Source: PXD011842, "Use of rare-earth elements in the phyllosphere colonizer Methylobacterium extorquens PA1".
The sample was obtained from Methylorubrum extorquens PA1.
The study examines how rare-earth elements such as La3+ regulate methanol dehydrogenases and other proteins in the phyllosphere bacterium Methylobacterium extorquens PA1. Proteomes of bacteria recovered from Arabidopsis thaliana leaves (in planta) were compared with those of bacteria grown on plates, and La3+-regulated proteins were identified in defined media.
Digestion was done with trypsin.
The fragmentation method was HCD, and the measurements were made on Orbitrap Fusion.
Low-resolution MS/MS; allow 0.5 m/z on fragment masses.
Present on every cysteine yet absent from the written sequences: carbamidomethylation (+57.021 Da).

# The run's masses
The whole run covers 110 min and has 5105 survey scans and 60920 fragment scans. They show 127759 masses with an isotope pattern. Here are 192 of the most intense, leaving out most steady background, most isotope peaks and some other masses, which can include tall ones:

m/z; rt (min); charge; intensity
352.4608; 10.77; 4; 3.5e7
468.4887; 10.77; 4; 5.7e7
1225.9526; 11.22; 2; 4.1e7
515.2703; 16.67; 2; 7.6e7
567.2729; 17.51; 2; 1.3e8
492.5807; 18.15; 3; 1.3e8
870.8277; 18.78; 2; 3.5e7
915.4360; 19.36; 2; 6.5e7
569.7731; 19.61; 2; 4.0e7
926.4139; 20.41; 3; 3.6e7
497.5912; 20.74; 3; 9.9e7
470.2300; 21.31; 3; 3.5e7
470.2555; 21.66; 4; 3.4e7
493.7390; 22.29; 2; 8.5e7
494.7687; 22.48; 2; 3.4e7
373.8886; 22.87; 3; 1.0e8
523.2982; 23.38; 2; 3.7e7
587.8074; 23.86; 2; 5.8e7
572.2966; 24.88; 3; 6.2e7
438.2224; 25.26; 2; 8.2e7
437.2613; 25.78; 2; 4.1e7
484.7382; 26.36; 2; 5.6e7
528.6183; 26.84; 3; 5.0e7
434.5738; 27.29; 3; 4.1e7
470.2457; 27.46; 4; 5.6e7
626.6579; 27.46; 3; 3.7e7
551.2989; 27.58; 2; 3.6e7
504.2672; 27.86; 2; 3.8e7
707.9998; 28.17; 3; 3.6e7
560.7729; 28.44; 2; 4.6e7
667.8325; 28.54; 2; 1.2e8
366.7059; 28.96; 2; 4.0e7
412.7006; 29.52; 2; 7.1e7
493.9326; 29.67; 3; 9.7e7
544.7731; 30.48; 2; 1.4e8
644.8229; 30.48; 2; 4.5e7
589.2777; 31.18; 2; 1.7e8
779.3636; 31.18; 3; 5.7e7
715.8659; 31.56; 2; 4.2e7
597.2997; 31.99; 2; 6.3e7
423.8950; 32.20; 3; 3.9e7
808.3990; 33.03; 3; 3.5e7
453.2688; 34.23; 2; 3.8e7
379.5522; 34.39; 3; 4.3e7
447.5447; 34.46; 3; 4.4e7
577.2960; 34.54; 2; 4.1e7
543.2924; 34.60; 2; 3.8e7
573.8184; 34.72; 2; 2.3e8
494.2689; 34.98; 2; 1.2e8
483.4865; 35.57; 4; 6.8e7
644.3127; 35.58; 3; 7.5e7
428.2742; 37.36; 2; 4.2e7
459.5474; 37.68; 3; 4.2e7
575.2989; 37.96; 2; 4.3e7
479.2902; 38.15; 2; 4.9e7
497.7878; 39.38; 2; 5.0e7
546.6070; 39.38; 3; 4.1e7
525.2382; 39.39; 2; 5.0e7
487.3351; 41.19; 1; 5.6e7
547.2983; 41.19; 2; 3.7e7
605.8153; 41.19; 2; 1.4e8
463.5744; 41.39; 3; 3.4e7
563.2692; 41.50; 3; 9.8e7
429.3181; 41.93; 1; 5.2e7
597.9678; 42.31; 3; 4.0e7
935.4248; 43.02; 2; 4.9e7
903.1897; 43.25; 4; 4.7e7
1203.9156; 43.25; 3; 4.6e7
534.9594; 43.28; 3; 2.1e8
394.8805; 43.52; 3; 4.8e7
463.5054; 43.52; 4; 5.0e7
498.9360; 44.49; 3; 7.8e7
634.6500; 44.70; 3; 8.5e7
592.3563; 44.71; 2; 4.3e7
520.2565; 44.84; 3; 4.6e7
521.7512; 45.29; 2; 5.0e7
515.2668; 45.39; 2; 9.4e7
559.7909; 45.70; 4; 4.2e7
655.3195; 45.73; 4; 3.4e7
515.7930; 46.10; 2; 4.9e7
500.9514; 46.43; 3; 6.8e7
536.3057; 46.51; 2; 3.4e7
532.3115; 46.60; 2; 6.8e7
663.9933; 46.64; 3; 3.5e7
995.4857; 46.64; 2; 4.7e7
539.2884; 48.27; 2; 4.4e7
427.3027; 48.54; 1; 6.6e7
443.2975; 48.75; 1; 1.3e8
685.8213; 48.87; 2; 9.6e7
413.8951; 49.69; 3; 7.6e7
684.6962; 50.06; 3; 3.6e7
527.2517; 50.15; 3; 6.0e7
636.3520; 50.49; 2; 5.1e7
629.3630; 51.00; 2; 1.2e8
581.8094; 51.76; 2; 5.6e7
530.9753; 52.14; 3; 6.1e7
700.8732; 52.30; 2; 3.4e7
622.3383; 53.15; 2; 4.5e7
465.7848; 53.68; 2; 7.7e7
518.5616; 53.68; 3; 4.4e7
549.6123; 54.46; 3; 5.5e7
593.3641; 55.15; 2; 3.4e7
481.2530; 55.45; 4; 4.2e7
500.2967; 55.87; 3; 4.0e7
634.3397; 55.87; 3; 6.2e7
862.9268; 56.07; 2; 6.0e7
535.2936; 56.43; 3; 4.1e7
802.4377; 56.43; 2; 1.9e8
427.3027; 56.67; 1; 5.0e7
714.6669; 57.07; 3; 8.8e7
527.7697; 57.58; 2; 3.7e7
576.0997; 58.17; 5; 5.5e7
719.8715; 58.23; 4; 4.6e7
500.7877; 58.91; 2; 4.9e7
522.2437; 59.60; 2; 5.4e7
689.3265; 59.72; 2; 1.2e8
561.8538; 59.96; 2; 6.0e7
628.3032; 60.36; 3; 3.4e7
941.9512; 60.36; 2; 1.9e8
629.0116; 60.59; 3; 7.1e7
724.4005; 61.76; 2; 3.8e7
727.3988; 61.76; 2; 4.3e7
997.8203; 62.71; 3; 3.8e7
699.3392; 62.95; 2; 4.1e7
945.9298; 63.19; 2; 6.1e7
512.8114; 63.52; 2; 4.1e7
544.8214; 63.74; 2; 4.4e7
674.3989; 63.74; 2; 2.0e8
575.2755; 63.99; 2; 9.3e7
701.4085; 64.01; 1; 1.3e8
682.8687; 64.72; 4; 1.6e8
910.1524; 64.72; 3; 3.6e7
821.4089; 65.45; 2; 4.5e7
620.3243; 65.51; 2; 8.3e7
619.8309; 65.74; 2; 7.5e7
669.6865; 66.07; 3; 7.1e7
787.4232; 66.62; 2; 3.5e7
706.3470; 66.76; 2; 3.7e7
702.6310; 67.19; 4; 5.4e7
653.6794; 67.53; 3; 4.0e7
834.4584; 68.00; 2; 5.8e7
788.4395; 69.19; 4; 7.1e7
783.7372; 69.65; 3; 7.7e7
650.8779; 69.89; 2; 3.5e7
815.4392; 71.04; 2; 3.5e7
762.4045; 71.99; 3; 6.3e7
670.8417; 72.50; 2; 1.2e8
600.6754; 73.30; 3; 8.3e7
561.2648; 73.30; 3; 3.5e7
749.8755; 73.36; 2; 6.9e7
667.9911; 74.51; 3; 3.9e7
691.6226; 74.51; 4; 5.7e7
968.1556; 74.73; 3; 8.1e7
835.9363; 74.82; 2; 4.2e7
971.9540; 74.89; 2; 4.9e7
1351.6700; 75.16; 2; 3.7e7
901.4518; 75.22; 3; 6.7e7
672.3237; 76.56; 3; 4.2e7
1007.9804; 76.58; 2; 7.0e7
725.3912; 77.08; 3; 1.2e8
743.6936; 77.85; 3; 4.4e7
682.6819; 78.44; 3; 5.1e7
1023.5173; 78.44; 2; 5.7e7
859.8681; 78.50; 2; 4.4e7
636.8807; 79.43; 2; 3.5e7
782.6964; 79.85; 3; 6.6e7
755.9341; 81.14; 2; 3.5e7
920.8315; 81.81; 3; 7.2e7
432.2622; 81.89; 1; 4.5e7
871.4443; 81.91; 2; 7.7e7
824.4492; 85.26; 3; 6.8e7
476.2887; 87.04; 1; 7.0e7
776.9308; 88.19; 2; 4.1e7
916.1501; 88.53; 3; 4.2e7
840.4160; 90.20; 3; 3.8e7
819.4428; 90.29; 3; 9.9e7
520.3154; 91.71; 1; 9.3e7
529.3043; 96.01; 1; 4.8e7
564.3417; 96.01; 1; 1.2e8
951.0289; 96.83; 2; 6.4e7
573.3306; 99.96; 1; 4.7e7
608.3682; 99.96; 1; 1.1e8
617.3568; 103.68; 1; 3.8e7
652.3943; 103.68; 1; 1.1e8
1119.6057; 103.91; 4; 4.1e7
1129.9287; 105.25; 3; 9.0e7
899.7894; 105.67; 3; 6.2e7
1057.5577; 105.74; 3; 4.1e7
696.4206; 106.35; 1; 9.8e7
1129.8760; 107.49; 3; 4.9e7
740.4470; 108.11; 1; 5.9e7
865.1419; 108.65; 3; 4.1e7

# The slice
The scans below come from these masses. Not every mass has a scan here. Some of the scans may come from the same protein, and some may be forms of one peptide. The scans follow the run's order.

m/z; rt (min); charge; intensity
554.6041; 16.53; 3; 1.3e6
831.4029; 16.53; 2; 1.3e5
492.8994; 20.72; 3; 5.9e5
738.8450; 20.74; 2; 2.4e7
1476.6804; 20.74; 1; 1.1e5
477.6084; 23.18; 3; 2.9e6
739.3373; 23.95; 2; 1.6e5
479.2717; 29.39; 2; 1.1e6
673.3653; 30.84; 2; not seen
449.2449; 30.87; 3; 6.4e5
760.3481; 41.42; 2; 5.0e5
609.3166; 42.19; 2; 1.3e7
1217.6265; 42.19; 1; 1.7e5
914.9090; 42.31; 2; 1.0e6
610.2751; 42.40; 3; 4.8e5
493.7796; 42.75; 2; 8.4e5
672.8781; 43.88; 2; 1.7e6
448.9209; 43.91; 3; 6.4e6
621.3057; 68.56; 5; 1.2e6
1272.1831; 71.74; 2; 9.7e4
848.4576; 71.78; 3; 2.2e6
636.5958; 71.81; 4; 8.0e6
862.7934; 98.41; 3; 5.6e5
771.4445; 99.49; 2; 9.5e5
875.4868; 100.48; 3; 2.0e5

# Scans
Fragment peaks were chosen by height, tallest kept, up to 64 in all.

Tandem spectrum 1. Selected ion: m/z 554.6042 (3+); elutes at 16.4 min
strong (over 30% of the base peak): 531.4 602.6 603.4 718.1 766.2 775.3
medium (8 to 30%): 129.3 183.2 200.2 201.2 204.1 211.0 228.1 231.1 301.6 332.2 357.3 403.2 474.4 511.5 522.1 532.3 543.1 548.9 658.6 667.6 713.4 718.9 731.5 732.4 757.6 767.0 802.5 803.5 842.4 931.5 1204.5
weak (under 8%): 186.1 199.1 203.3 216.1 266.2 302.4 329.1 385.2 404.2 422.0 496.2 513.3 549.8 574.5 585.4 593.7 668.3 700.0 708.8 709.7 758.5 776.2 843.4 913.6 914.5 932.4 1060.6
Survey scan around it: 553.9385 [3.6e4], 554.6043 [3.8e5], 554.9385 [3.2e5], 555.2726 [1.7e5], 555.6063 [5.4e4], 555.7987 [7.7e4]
Ion assignments: y2 = 204.1, y3 = 332.2, y4 = 403.2, y5 = 474.4, y6 = 531.4, y6++ = 266.2, y9 = 802.5, y13 = 1204.5, y14++ = 667.6, y15++ = 718.1, y16++ = 775.3, b2 = 228.1, b3 = 329.1, y2-H2O = 186.1, y6-H2O = 513.3, y14-H2O++ = 658.6, y16-H2O++ = 766.2, b2-NH3 = 211.0, b8-H2O = 842.4, b8-H2O++ = 422.0, a2 = 200.2, y7 or y13++ = 602.6, b7-H2O or y8-H2O = 713.4, y8 or b7 = 731.5, y10 or b9 = 931.5, precursor-H2O+++ = 548.9, y6 isotope = 532.3, y9 isotope = 803.5
Candidate sequences: {"INTEGSEEAEAGAAKGK": 0.99}
Source protein: Uncharacterized protein (Mchl_3906, B7KYG7, Methylorubrum extorquens)

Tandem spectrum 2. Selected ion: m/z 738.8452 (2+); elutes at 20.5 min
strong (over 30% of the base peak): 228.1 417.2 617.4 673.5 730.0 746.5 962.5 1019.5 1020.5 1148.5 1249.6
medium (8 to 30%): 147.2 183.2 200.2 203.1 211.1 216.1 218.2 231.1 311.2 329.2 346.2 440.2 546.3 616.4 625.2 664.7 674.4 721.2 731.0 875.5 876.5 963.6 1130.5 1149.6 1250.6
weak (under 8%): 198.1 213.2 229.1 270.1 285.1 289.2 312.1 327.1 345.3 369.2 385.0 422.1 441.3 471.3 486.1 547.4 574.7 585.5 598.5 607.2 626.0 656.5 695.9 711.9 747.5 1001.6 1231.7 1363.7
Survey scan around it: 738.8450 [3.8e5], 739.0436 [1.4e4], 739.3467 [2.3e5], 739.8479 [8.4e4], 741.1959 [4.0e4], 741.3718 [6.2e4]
Relative to scan 1, the neutral mass is about 185.11 Da lighter. Shared peaks include that scan's b2 and b3. Shifted by that mass: scan 1's y3 to 147.2 (y1 here), y4 to 218.2 (y2 here), y5 to 289.2 (y3 here), y6 to 346.2 (y4 here), y9 to 617.4 (y7 here).
Ion assignments: y1 = 147.2, y2 = 218.2, y3 = 289.2, y4 = 346.2, y5 = 417.2, y6 = 546.3, y7 = 617.4, y8 = 746.5, y9 = 875.5, y10 = 962.5, y11 = 1019.5, y12 = 1148.5, y12++ = 574.7, y13 = 1249.6, y13++ = 625.2, y14 = 1363.7, b2 = 228.1, b3 = 329.2, y11-H2O = 1001.6, y12-H2O = 1130.5, y13-H2O++ = 616.4, y14-H2O++ = 673.5, b2-NH3 = 211.1, b3-H2O = 311.2, b4-H2O = 440.2, a2 or y2-H2O = 200.2, precursor-H2O++ = 730.0, y6 isotope = 547.4, y8 isotope = 747.5, y9 isotope = 876.5, y10 isotope = 963.6, y11 isotope = 1020.5, y12 isotope = 1149.6, y13 isotope = 1250.6
Candidate sequences: {"INTEGSEEAEAGAAK": 0.99}
Source protein: Uncharacterized protein (Mchl_3906, B7KYG7, Methylorubrum extorquens)

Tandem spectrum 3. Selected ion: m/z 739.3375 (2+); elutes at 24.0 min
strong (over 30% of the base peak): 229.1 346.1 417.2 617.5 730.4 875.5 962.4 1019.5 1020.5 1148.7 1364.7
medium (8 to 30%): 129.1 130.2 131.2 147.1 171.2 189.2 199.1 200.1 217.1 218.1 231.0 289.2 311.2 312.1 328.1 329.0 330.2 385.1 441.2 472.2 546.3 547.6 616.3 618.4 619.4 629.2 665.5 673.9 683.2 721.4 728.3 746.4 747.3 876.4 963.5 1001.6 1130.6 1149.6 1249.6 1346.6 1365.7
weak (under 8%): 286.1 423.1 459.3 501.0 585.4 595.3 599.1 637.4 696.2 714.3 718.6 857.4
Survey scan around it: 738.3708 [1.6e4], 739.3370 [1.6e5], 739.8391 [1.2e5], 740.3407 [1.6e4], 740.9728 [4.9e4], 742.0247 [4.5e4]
Compared with scan 2, this peptide measures about 0.98 Da heavier. Shared peaks include scan 2's y6, y7, y8, y9, y10, y11, y12 and y13.
Ion assignments: y1 = 147.1, y2 = 218.1, y3 = 289.2, y4 = 346.1, y5 = 417.2, y6 = 546.3, y7 = 617.5, y8 = 746.4, y9 = 875.5, y10 = 962.4, y11 = 1019.5, y12 = 1148.7, y13 = 1249.6, y14 = 1364.7, b2 = 229.1, b3 = 330.2, b4 = 459.3, y1-H2O = 129.1, y2-H2O = 200.1, y9-H2O = 857.4, y11-H2O = 1001.6, y12-H2O = 1130.6, y13-H2O++ = 616.3, y14-H2O = 1346.6, y14-H2O++ = 673.9, b3-H2O = 312.1, b4-H2O = 441.2, b6-H2O = 585.4, b7-H2O = 714.3, precursor-H2O++ = 730.4, y7 isotope = 618.4, y8 isotope = 747.3, y9 isotope = 876.4, y10 isotope = 963.5, y11 isotope = 1020.5, y12 isotope = 1149.6, y14 isotope = 1365.7
Candidate sequences: {"IN[Deamidated]TEGSEEAEAGAAK": 0.99}
Source protein: Uncharacterized protein (Mchl_3906, B7KYG7, Methylorubrum extorquens)

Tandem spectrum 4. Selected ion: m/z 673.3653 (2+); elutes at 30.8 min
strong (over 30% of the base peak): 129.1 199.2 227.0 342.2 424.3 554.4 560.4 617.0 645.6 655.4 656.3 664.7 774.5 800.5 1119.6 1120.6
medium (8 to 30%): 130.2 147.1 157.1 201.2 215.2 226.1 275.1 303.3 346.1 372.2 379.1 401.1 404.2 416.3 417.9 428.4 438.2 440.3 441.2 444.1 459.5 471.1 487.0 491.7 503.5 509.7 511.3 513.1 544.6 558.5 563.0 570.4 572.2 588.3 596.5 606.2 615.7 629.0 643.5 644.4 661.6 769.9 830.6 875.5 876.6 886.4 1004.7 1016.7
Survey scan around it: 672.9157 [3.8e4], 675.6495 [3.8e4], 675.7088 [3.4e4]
Ion assignments: y1 = 147.1, y2 = 275.1, y3 = 404.2, y5 = 661.6, y6 = 774.5, y7 = 875.5, y8 = 1004.7, y9 = 1119.6, y9++ = 560.4, y10++ = 617.0, b2 = 227.0, b3 = 342.2, b4 = 471.1, b5 = 572.2, y1-H2O = 129.1, y5-NH3 = 644.4, a2 = 199.2, precursor-H2O++ = 664.7, y9 isotope = 1120.6
Candidate sequences: {"LLDETLQEEKK": 0.99}
Source protein: Uncharacterized protein (Mchl_3906, B7KYG7, Methylorubrum extorquens)

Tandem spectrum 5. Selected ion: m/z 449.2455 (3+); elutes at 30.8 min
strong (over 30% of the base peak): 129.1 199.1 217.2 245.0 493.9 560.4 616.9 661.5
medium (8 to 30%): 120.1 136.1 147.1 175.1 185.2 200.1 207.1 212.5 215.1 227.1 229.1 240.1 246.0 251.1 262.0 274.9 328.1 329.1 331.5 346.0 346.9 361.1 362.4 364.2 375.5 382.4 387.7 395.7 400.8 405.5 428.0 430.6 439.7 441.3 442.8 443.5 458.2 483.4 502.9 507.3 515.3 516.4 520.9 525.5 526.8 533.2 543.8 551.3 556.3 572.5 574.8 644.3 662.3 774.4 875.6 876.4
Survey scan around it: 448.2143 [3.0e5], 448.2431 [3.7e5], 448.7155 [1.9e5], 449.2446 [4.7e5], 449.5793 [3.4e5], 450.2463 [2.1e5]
Same neutral mass as scan 4, in a different charge state and at about the same time. Shared peaks include scan 4's b2, b5, y1, y5, y6, y7, y9++ and y10++.
Ion assignments: y1 = 147.1, y4 = 533.2, y5 = 661.5, y5++ = 331.5, y6 = 774.4, y6++ = 387.7, y7 = 875.6, y8++ = 502.9, y9++ = 560.4, y10++ = 616.9, b2 = 227.1, b5 = 572.5, y1-H2O = 129.1, y8-H2O++ = 493.9, a2 = 199.1, precursor-H2O+++ = 443.5, y5 isotope = 662.3
Candidate sequences: {"LLDETLQEEKK": 0.99}
Source protein: Uncharacterized protein (Mchl_3906, B7KYG7, Methylorubrum extorquens)

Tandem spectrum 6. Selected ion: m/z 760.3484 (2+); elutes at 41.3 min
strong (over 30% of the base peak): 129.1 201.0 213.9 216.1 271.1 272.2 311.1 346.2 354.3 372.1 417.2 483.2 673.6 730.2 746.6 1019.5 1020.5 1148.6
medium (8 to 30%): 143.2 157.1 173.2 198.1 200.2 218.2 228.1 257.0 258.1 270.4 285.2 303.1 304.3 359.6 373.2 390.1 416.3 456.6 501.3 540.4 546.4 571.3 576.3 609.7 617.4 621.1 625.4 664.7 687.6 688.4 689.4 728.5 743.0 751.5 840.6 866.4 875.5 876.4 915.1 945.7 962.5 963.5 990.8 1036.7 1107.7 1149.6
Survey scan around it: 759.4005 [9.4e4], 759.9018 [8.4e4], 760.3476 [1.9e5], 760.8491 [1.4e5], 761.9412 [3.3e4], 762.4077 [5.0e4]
Compared with scan 2, the neutral mass is about 43.01 Da heavier. Shared peaks include that scan's y5, y6, y7, y9, y10, y11, y12 and y13++. Moved by the same mass: that scan's b2 to 271.1, b3 to 372.1.
Ion assignments: y2 = 218.2, y4 = 346.2, y5 = 417.2, y6 = 546.4, y7 = 617.4, y9 = 875.5, y10 = 962.5, y11 = 1019.5, y12 = 1148.6, y13++ = 625.4, b1 = 157.1, b2 = 271.1, b3 = 372.1, b4 = 501.3, y2-H2O = 200.2, y3-NH3 = 272.2, b3-H2O = 354.3, b4-H2O = 483.2, a1 = 129.1, precursor-H2O++ = 751.5, y9 isotope = 876.4, y10 isotope = 963.5, y11 isotope = 1020.5, y12 isotope = 1149.6
Candidate sequences: {"[Carbamyl]-INTEGSEEAEAGAAK": 0.90}
Source protein: Uncharacterized protein (Mchl_3906, B7KYG7, Methylorubrum extorquens)

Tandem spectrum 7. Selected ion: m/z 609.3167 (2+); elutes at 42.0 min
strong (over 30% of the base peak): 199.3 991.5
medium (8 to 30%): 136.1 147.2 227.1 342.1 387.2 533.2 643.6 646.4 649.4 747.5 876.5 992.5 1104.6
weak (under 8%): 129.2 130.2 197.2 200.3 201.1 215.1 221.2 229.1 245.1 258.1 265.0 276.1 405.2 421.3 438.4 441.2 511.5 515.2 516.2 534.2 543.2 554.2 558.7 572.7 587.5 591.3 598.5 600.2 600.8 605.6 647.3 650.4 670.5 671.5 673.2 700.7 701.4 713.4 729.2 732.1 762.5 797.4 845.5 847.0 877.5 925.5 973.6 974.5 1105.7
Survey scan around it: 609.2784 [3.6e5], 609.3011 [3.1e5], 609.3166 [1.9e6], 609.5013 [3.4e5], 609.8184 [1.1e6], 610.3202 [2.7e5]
Compared with scan 5, this peptide measures about 128.10 Da lighter. The peaks in common include scan 5's b2 and y1. Moved by the same mass: that scan's y4 to 405.2 (y3 here), y5 to 533.2 (y4 here), y6 to 646.4 (y5 here), y7 to 747.5 (y6 here).
Ion assignments: y1 = 147.2, y2 = 276.1, y3 = 405.2, y4 = 533.2, y5 = 646.4, y6 = 747.5, y7 = 876.5, y8 = 991.5, y9 = 1104.6, b2 = 227.1, b3 = 342.1, y1-H2O = 129.2, y1-NH3 = 130.2, y2-H2O = 258.1, y3-H2O = 387.2, y4-H2O = 515.2, y4-NH3 = 516.2, y8-H2O = 973.6, b5-H2O = 554.2, b8-NH3 = 925.5, a2 = 199.3, y4 isotope = 534.2, y5 isotope = 647.3, y7 isotope = 877.5, y8 isotope = 992.5, y9 isotope = 1105.7
Candidate sequences: {"LLDETLQEEK": 0.99}
Source protein: Uncharacterized protein (Mchl_3906, B7KYG7, Methylorubrum extorquens)

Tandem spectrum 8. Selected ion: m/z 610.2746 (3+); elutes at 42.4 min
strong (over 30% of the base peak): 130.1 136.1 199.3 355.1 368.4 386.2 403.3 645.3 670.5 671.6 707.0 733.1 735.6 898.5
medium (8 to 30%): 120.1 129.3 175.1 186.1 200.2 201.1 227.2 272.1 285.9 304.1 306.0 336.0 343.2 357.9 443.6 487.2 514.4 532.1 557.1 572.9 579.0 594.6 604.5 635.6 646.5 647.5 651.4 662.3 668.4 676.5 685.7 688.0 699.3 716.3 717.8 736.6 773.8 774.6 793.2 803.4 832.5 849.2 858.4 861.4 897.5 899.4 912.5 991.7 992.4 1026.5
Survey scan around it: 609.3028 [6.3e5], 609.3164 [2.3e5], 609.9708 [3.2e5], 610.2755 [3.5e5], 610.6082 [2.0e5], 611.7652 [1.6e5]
Ion assignments: y1 = 175.1, y2 = 304.1, y3 = 403.3, y5 = 645.3, y6 = 716.3, y7 = 803.4, y11++ = 635.6, y12++ = 685.7, b8 = 897.5, b9 = 1026.5, b10++ = 557.1, y6-NH3 = 699.3, precursor-H2O+++ = 604.5, immonium F = 120.1
Candidate sequences: {"[Gln->pyro-Glu]-QAFETHAEESANQVER": 0.99}
Source protein: Uncharacterized protein (Mchl_3906, B7KYG7, Methylorubrum extorquens)

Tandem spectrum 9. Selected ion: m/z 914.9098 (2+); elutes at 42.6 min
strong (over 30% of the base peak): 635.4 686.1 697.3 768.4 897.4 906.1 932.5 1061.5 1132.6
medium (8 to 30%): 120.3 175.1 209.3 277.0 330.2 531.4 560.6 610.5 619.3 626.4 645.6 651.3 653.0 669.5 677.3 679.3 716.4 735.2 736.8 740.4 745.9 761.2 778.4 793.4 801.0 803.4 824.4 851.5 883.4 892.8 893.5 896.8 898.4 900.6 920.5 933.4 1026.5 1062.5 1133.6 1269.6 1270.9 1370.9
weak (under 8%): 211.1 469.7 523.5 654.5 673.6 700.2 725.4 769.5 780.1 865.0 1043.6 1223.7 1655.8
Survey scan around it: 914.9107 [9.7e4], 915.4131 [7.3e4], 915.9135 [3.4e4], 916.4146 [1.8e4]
The same neutral mass as scan 8, in a different charge state and at about the same time. Shared peaks include scan 8's b8, b9, y1, y6, y7, y11++ and y12++.
Ion assignments: y1 = 175.1, y4 = 531.4, y6 = 716.4, y7 = 803.4, y8 = 932.5, y9 = 1061.5, y10 = 1132.6, y11 = 1269.6, y11++ = 635.4, y12 = 1370.9, y12++ = 686.1, b3 = 330.2, b6 = 697.3, b7 = 768.4, b8 = 897.4, b9 = 1026.5, y9-H2O = 1043.6, y11-H2O++ = 626.4, b6-H2O = 679.3, a7 = 740.4, precursor-H2O++ = 906.1, immonium F = 120.3, b7 isotope = 769.5, b8 isotope = 898.4, y8 isotope = 933.4, y9 isotope = 1062.5, y10 isotope = 1133.6
Candidate sequences: {"[Gln->pyro-Glu]-QAFETHAEESANQVER": 0.99}
Source protein: Uncharacterized protein (Mchl_3906, B7KYG7, Methylorubrum extorquens)

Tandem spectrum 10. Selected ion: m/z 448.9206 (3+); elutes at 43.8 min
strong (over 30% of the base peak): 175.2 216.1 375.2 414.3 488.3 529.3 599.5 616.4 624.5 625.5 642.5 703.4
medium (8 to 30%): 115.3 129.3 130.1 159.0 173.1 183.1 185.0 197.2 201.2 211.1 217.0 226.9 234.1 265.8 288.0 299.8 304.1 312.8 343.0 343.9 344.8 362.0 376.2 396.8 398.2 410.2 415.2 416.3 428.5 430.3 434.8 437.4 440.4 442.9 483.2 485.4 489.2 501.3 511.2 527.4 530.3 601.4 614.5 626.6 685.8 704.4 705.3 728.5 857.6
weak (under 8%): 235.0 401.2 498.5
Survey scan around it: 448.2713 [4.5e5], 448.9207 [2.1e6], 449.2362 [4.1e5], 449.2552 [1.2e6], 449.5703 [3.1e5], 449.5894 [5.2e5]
Ion assignments: y1 = 175.2, y2 = 304.1, y3 = 375.2, y4 = 488.3, y5 = 616.4, y6 = 703.4, b3++ = 173.1, b4 = 416.3, b5 = 529.3, b6 = 642.5, b4-H2O = 398.2, y3 isotope = 376.2, y4 isotope = 489.2, b5 isotope = 530.3, y6 isotope = 704.4
Candidate sequences: {"KTDALLSQIAER": 0.99}
Source protein: Uncharacterized protein (Mchl_3906, B7KYG7, Methylorubrum extorquens)

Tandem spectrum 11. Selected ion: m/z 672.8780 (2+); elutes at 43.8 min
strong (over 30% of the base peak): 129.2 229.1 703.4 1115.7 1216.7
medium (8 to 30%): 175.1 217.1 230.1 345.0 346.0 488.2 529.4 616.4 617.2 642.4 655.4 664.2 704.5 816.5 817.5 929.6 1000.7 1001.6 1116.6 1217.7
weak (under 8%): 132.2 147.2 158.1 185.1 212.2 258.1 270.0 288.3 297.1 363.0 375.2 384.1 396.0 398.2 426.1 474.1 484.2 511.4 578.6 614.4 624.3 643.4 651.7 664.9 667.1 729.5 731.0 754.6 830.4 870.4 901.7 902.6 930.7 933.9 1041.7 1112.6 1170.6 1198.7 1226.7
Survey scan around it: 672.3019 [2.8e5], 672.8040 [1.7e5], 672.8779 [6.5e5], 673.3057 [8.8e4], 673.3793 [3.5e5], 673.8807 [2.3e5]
The same neutral mass as scan 10, in a different charge state and at about the same time. The peaks in common include that scan's b5, b6, y1, y3, y4, y5 and y6.
Ion assignments: y1 = 175.1, y3 = 375.2, y4 = 488.2, y5 = 616.4, y6 = 703.4, y7 = 816.5, y8 = 929.6, y9 = 1000.7, y10 = 1115.7, y11 = 1216.7, b2 = 230.1, b3 = 345.0, b5 = 529.4, b6 = 642.4, b7 = 729.5, b10 = 1041.7, b11 = 1170.6, y1-NH3 = 158.1, y11-H2O = 1198.7, b2-H2O = 212.2, b4-H2O = 398.2, b5-H2O = 511.4, b6-H2O = 624.3, a6 = 614.4, precursor-H2O++ = 664.2, b6 isotope = 643.4, y6 isotope = 704.5, y7 isotope = 817.5, y8 isotope = 930.7, y9 isotope = 1001.6, y10 isotope = 1116.6, y11 isotope = 1217.7
Candidate sequences: {"KTDALLSQIAER": 0.99}
Source protein: Uncharacterized protein (Mchl_3906, B7KYG7, Methylorubrum extorquens)

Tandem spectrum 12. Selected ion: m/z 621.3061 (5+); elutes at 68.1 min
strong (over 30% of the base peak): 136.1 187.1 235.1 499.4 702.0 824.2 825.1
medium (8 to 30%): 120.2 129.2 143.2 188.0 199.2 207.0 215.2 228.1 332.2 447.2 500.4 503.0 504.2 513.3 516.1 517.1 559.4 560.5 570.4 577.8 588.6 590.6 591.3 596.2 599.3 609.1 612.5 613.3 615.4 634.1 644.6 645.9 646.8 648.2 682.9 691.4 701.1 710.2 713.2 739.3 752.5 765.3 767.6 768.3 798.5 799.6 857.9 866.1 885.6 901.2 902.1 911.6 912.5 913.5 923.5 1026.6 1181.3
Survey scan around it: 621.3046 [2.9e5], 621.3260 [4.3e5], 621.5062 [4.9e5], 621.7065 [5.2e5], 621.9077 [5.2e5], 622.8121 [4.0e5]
Ion assignments: nothing assigned
Candidate sequences: unidentified

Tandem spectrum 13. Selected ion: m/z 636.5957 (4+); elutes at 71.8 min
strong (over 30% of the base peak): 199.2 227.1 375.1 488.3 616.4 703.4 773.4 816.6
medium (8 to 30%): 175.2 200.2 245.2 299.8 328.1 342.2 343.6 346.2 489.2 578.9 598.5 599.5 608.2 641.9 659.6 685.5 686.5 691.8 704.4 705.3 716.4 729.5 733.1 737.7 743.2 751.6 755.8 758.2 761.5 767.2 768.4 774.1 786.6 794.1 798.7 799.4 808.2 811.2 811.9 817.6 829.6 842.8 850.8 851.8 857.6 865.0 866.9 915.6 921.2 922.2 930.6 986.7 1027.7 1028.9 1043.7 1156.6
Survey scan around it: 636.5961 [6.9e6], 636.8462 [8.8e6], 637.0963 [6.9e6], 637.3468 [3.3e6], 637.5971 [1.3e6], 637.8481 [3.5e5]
Compared with scan 11, this peptide measures about 1198.61 Da heavier. Shared peaks include that scan's y1, y3, y4, y5, y6 and y7.
Ion assignments: y1 = 175.2, y3 = 375.1, y4 = 488.3, y5 = 616.4, y6 = 703.4, y7 = 816.6, y17++ = 986.7, y20+++ = 773.4, b2 = 227.1, b3 = 342.2, b6 = 685.5, b14++ = 808.2, y5-H2O = 598.5, a2 = 199.2, b16++ or y16-H2O++ = 921.2, y4 isotope = 489.2, y6 isotope = 704.4, y7 isotope = 817.6
Candidate sequences: {"LLDETLQEEKKTDALLSQIAER": 0.99}
Source protein: Uncharacterized protein (Mchl_3906, B7KYG7, Methylorubrum extorquens)

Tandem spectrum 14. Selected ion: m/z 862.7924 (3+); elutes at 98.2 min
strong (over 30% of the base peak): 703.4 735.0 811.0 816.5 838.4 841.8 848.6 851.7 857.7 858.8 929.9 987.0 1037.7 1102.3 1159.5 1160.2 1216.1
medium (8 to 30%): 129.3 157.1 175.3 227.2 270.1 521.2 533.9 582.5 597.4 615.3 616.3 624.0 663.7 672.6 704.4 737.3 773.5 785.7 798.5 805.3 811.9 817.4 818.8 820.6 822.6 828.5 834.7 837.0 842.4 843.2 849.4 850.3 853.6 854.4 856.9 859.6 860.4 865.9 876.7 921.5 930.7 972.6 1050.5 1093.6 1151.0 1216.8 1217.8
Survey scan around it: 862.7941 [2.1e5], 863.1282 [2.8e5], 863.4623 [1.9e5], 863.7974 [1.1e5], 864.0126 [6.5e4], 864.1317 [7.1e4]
Compared with scan 13, the neutral mass is about 43.00 Da heavier. Recurring here: scan 13's y1, y5, y6 and y7. Moved by the same mass: scan 13's b2 to 270.1.
Ion assignments: y1 = 175.3, y5 = 616.3, y6 = 703.4, y7 = 816.5, y11 = 1216.8, y13++ = 737.3, y15++ = 865.9, y16++ = 929.9, y19+++ = 735.0, y20++ = 1159.5, y21++ = 1216.1, y21+++ = 811.0, b1 = 157.1, b2 = 270.1, b5 = 615.3, b18++ = 1050.5, y7-H2O = 798.5, b5-H2O = 597.4, b7-H2O = 838.4, b14-H2O++ = 820.6, a7 = 828.5, y6 isotope = 704.4, y7 isotope = 817.4, y11 isotope = 1217.8
Candidate sequences: {"[Carbamyl]-LLDETLQEEKKTDALLSQIAER": 0.85}
Source protein: Uncharacterized protein (Mchl_3906, B7KYG7, Methylorubrum extorquens)

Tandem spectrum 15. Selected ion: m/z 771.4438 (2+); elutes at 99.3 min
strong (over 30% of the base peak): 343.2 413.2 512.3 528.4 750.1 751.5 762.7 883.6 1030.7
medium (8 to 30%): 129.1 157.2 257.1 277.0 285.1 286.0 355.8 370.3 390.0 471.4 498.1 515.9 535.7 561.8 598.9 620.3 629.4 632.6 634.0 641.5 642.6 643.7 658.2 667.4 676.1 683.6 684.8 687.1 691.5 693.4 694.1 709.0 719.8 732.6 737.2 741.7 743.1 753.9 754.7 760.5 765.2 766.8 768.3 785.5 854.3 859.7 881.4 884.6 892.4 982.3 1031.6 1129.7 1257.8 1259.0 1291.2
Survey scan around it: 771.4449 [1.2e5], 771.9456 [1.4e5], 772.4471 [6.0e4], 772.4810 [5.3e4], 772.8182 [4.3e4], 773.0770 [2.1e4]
Ion assignments: y3 = 343.2, y4 = 471.4, y5 = 528.4, y7 = 754.7, y8 = 883.6, y9 = 1030.7, y9++ = 515.9, y10 = 1129.7, y11 = 1257.8, y11++ = 629.4, b1 = 157.2, b2 = 285.1, b3 = 413.2, b4 = 512.3, a1 = 129.1, a2 = 257.1, y6 or b5-H2O = 641.5, precursor-H2O++ = 762.7, y8 isotope = 884.6, y9 isotope = 1031.6
Candidate sequences: {"[Carbamyl]-LQQVFEIIGKPAR": 0.45, "[Carbamyl]-LQQVFELIGKPAR": 0.45}
Leucine and isoleucine cannot be told apart here.
Source protein: Uncharacterized protein (Mchl_3906, B7KYG7, Methylorubrum extorquens)

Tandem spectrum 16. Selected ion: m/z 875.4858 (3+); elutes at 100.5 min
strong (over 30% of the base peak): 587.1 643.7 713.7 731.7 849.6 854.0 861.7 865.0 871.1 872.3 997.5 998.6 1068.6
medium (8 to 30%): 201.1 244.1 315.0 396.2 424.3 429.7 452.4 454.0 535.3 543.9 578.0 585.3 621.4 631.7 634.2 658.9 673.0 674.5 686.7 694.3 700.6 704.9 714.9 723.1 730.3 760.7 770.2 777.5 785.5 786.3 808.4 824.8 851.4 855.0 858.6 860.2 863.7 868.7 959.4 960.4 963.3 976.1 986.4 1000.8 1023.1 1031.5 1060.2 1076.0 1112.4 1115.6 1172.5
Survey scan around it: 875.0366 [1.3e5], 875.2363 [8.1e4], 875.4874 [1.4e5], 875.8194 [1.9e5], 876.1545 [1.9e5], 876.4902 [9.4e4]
Ion assignments: y5 = 585.3, y7 = 785.5, y9 = 997.5, y10 = 1068.6, y17++ = 861.7, b3 = 244.1, b4 = 315.0, b9++ = 452.4, b11 = 1115.6, b12++ = 587.1, b13++ = 643.7, b15-H2O++ = 713.7, b16-H2O++ = 770.2, b18-H2O++ = 854.0, b22-H2O++ = 1060.2, y9 isotope = 998.6
Candidate sequences: {"DAGAPLHIQVLGLASIAPDVTPELAR": 0.90}
Source protein: Putative transcriptional regulator, CopG/Arc/MetJ family (Mchl_4126, B7KZZ0, Methylorubrum extorquens)

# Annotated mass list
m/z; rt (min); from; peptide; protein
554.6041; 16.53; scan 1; INTEGSEEAEAGAAKGK; Uncharacterized protein (B7KYG7)
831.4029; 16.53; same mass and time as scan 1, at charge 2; INTEGSEEAEAGAAKGK; Uncharacterized protein (B7KYG7)
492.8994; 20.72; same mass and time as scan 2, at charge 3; INTEGSEEAEAGAAK; Uncharacterized protein (B7KYG7)
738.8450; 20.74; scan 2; INTEGSEEAEAGAAK; Uncharacterized protein (B7KYG7)
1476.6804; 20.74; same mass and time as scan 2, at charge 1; INTEGSEEAEAGAAK; Uncharacterized protein (B7KYG7)
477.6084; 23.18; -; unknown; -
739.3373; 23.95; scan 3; IN[Deamidated]TEGSEEAEAGAAK; Uncharacterized protein (B7KYG7)
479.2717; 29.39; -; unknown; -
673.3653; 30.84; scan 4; LLDETLQEEKK; Uncharacterized protein (B7KYG7)
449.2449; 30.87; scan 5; LLDETLQEEKK; Uncharacterized protein (B7KYG7)
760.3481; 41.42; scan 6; [Carbamyl]-INTEGSEEAEAGAAK; Uncharacterized protein (B7KYG7)
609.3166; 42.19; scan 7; LLDETLQEEK; Uncharacterized protein (B7KYG7)
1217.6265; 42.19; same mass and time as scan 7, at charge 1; LLDETLQEEK; Uncharacterized protein (B7KYG7)
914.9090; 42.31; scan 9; [Gln->pyro-Glu]-QAFETHAEESANQVER; Uncharacterized protein (B7KYG7)
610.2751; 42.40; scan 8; [Gln->pyro-Glu]-QAFETHAEESANQVER; Uncharacterized protein (B7KYG7)
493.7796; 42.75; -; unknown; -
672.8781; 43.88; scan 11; KTDALLSQIAER; Uncharacterized protein (B7KYG7)
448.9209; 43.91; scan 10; KTDALLSQIAER; Uncharacterized protein (B7KYG7)
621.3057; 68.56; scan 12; unknown; -
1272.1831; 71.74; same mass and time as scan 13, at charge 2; LLDETLQEEKKTDALLSQIAER; Uncharacterized protein (B7KYG7)
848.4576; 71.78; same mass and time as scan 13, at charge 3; LLDETLQEEKKTDALLSQIAER; Uncharacterized protein (B7KYG7)
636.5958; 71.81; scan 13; LLDETLQEEKKTDALLSQIAER; Uncharacterized protein (B7KYG7)
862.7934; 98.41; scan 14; [Carbamyl]-LLDETLQEEKKTDALLSQIAER; Uncharacterized protein (B7KYG7)
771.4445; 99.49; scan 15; [Carbamyl]-LQQVFEIIGKPAR (I or L uncertain); Uncharacterized protein (B7KYG7)
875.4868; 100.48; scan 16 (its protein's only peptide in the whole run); DAGAPLHIQVLGLASIAPDVTPELAR; Putative transcriptional regulator, CopG/Arc/MetJ family (B7KZZ0) (rests on one peptide)

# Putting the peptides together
- Scans 1, 2, 3, 4, 5, 6, 7, 8, 9, 10, 11, 13, 14 and 15: 8 peptides of Uncharacterized protein (Mchl_3906, B7KYG7, Methylorubrum extorquens). These scans cover residues 44-72 and 136-174 of its 180 residues.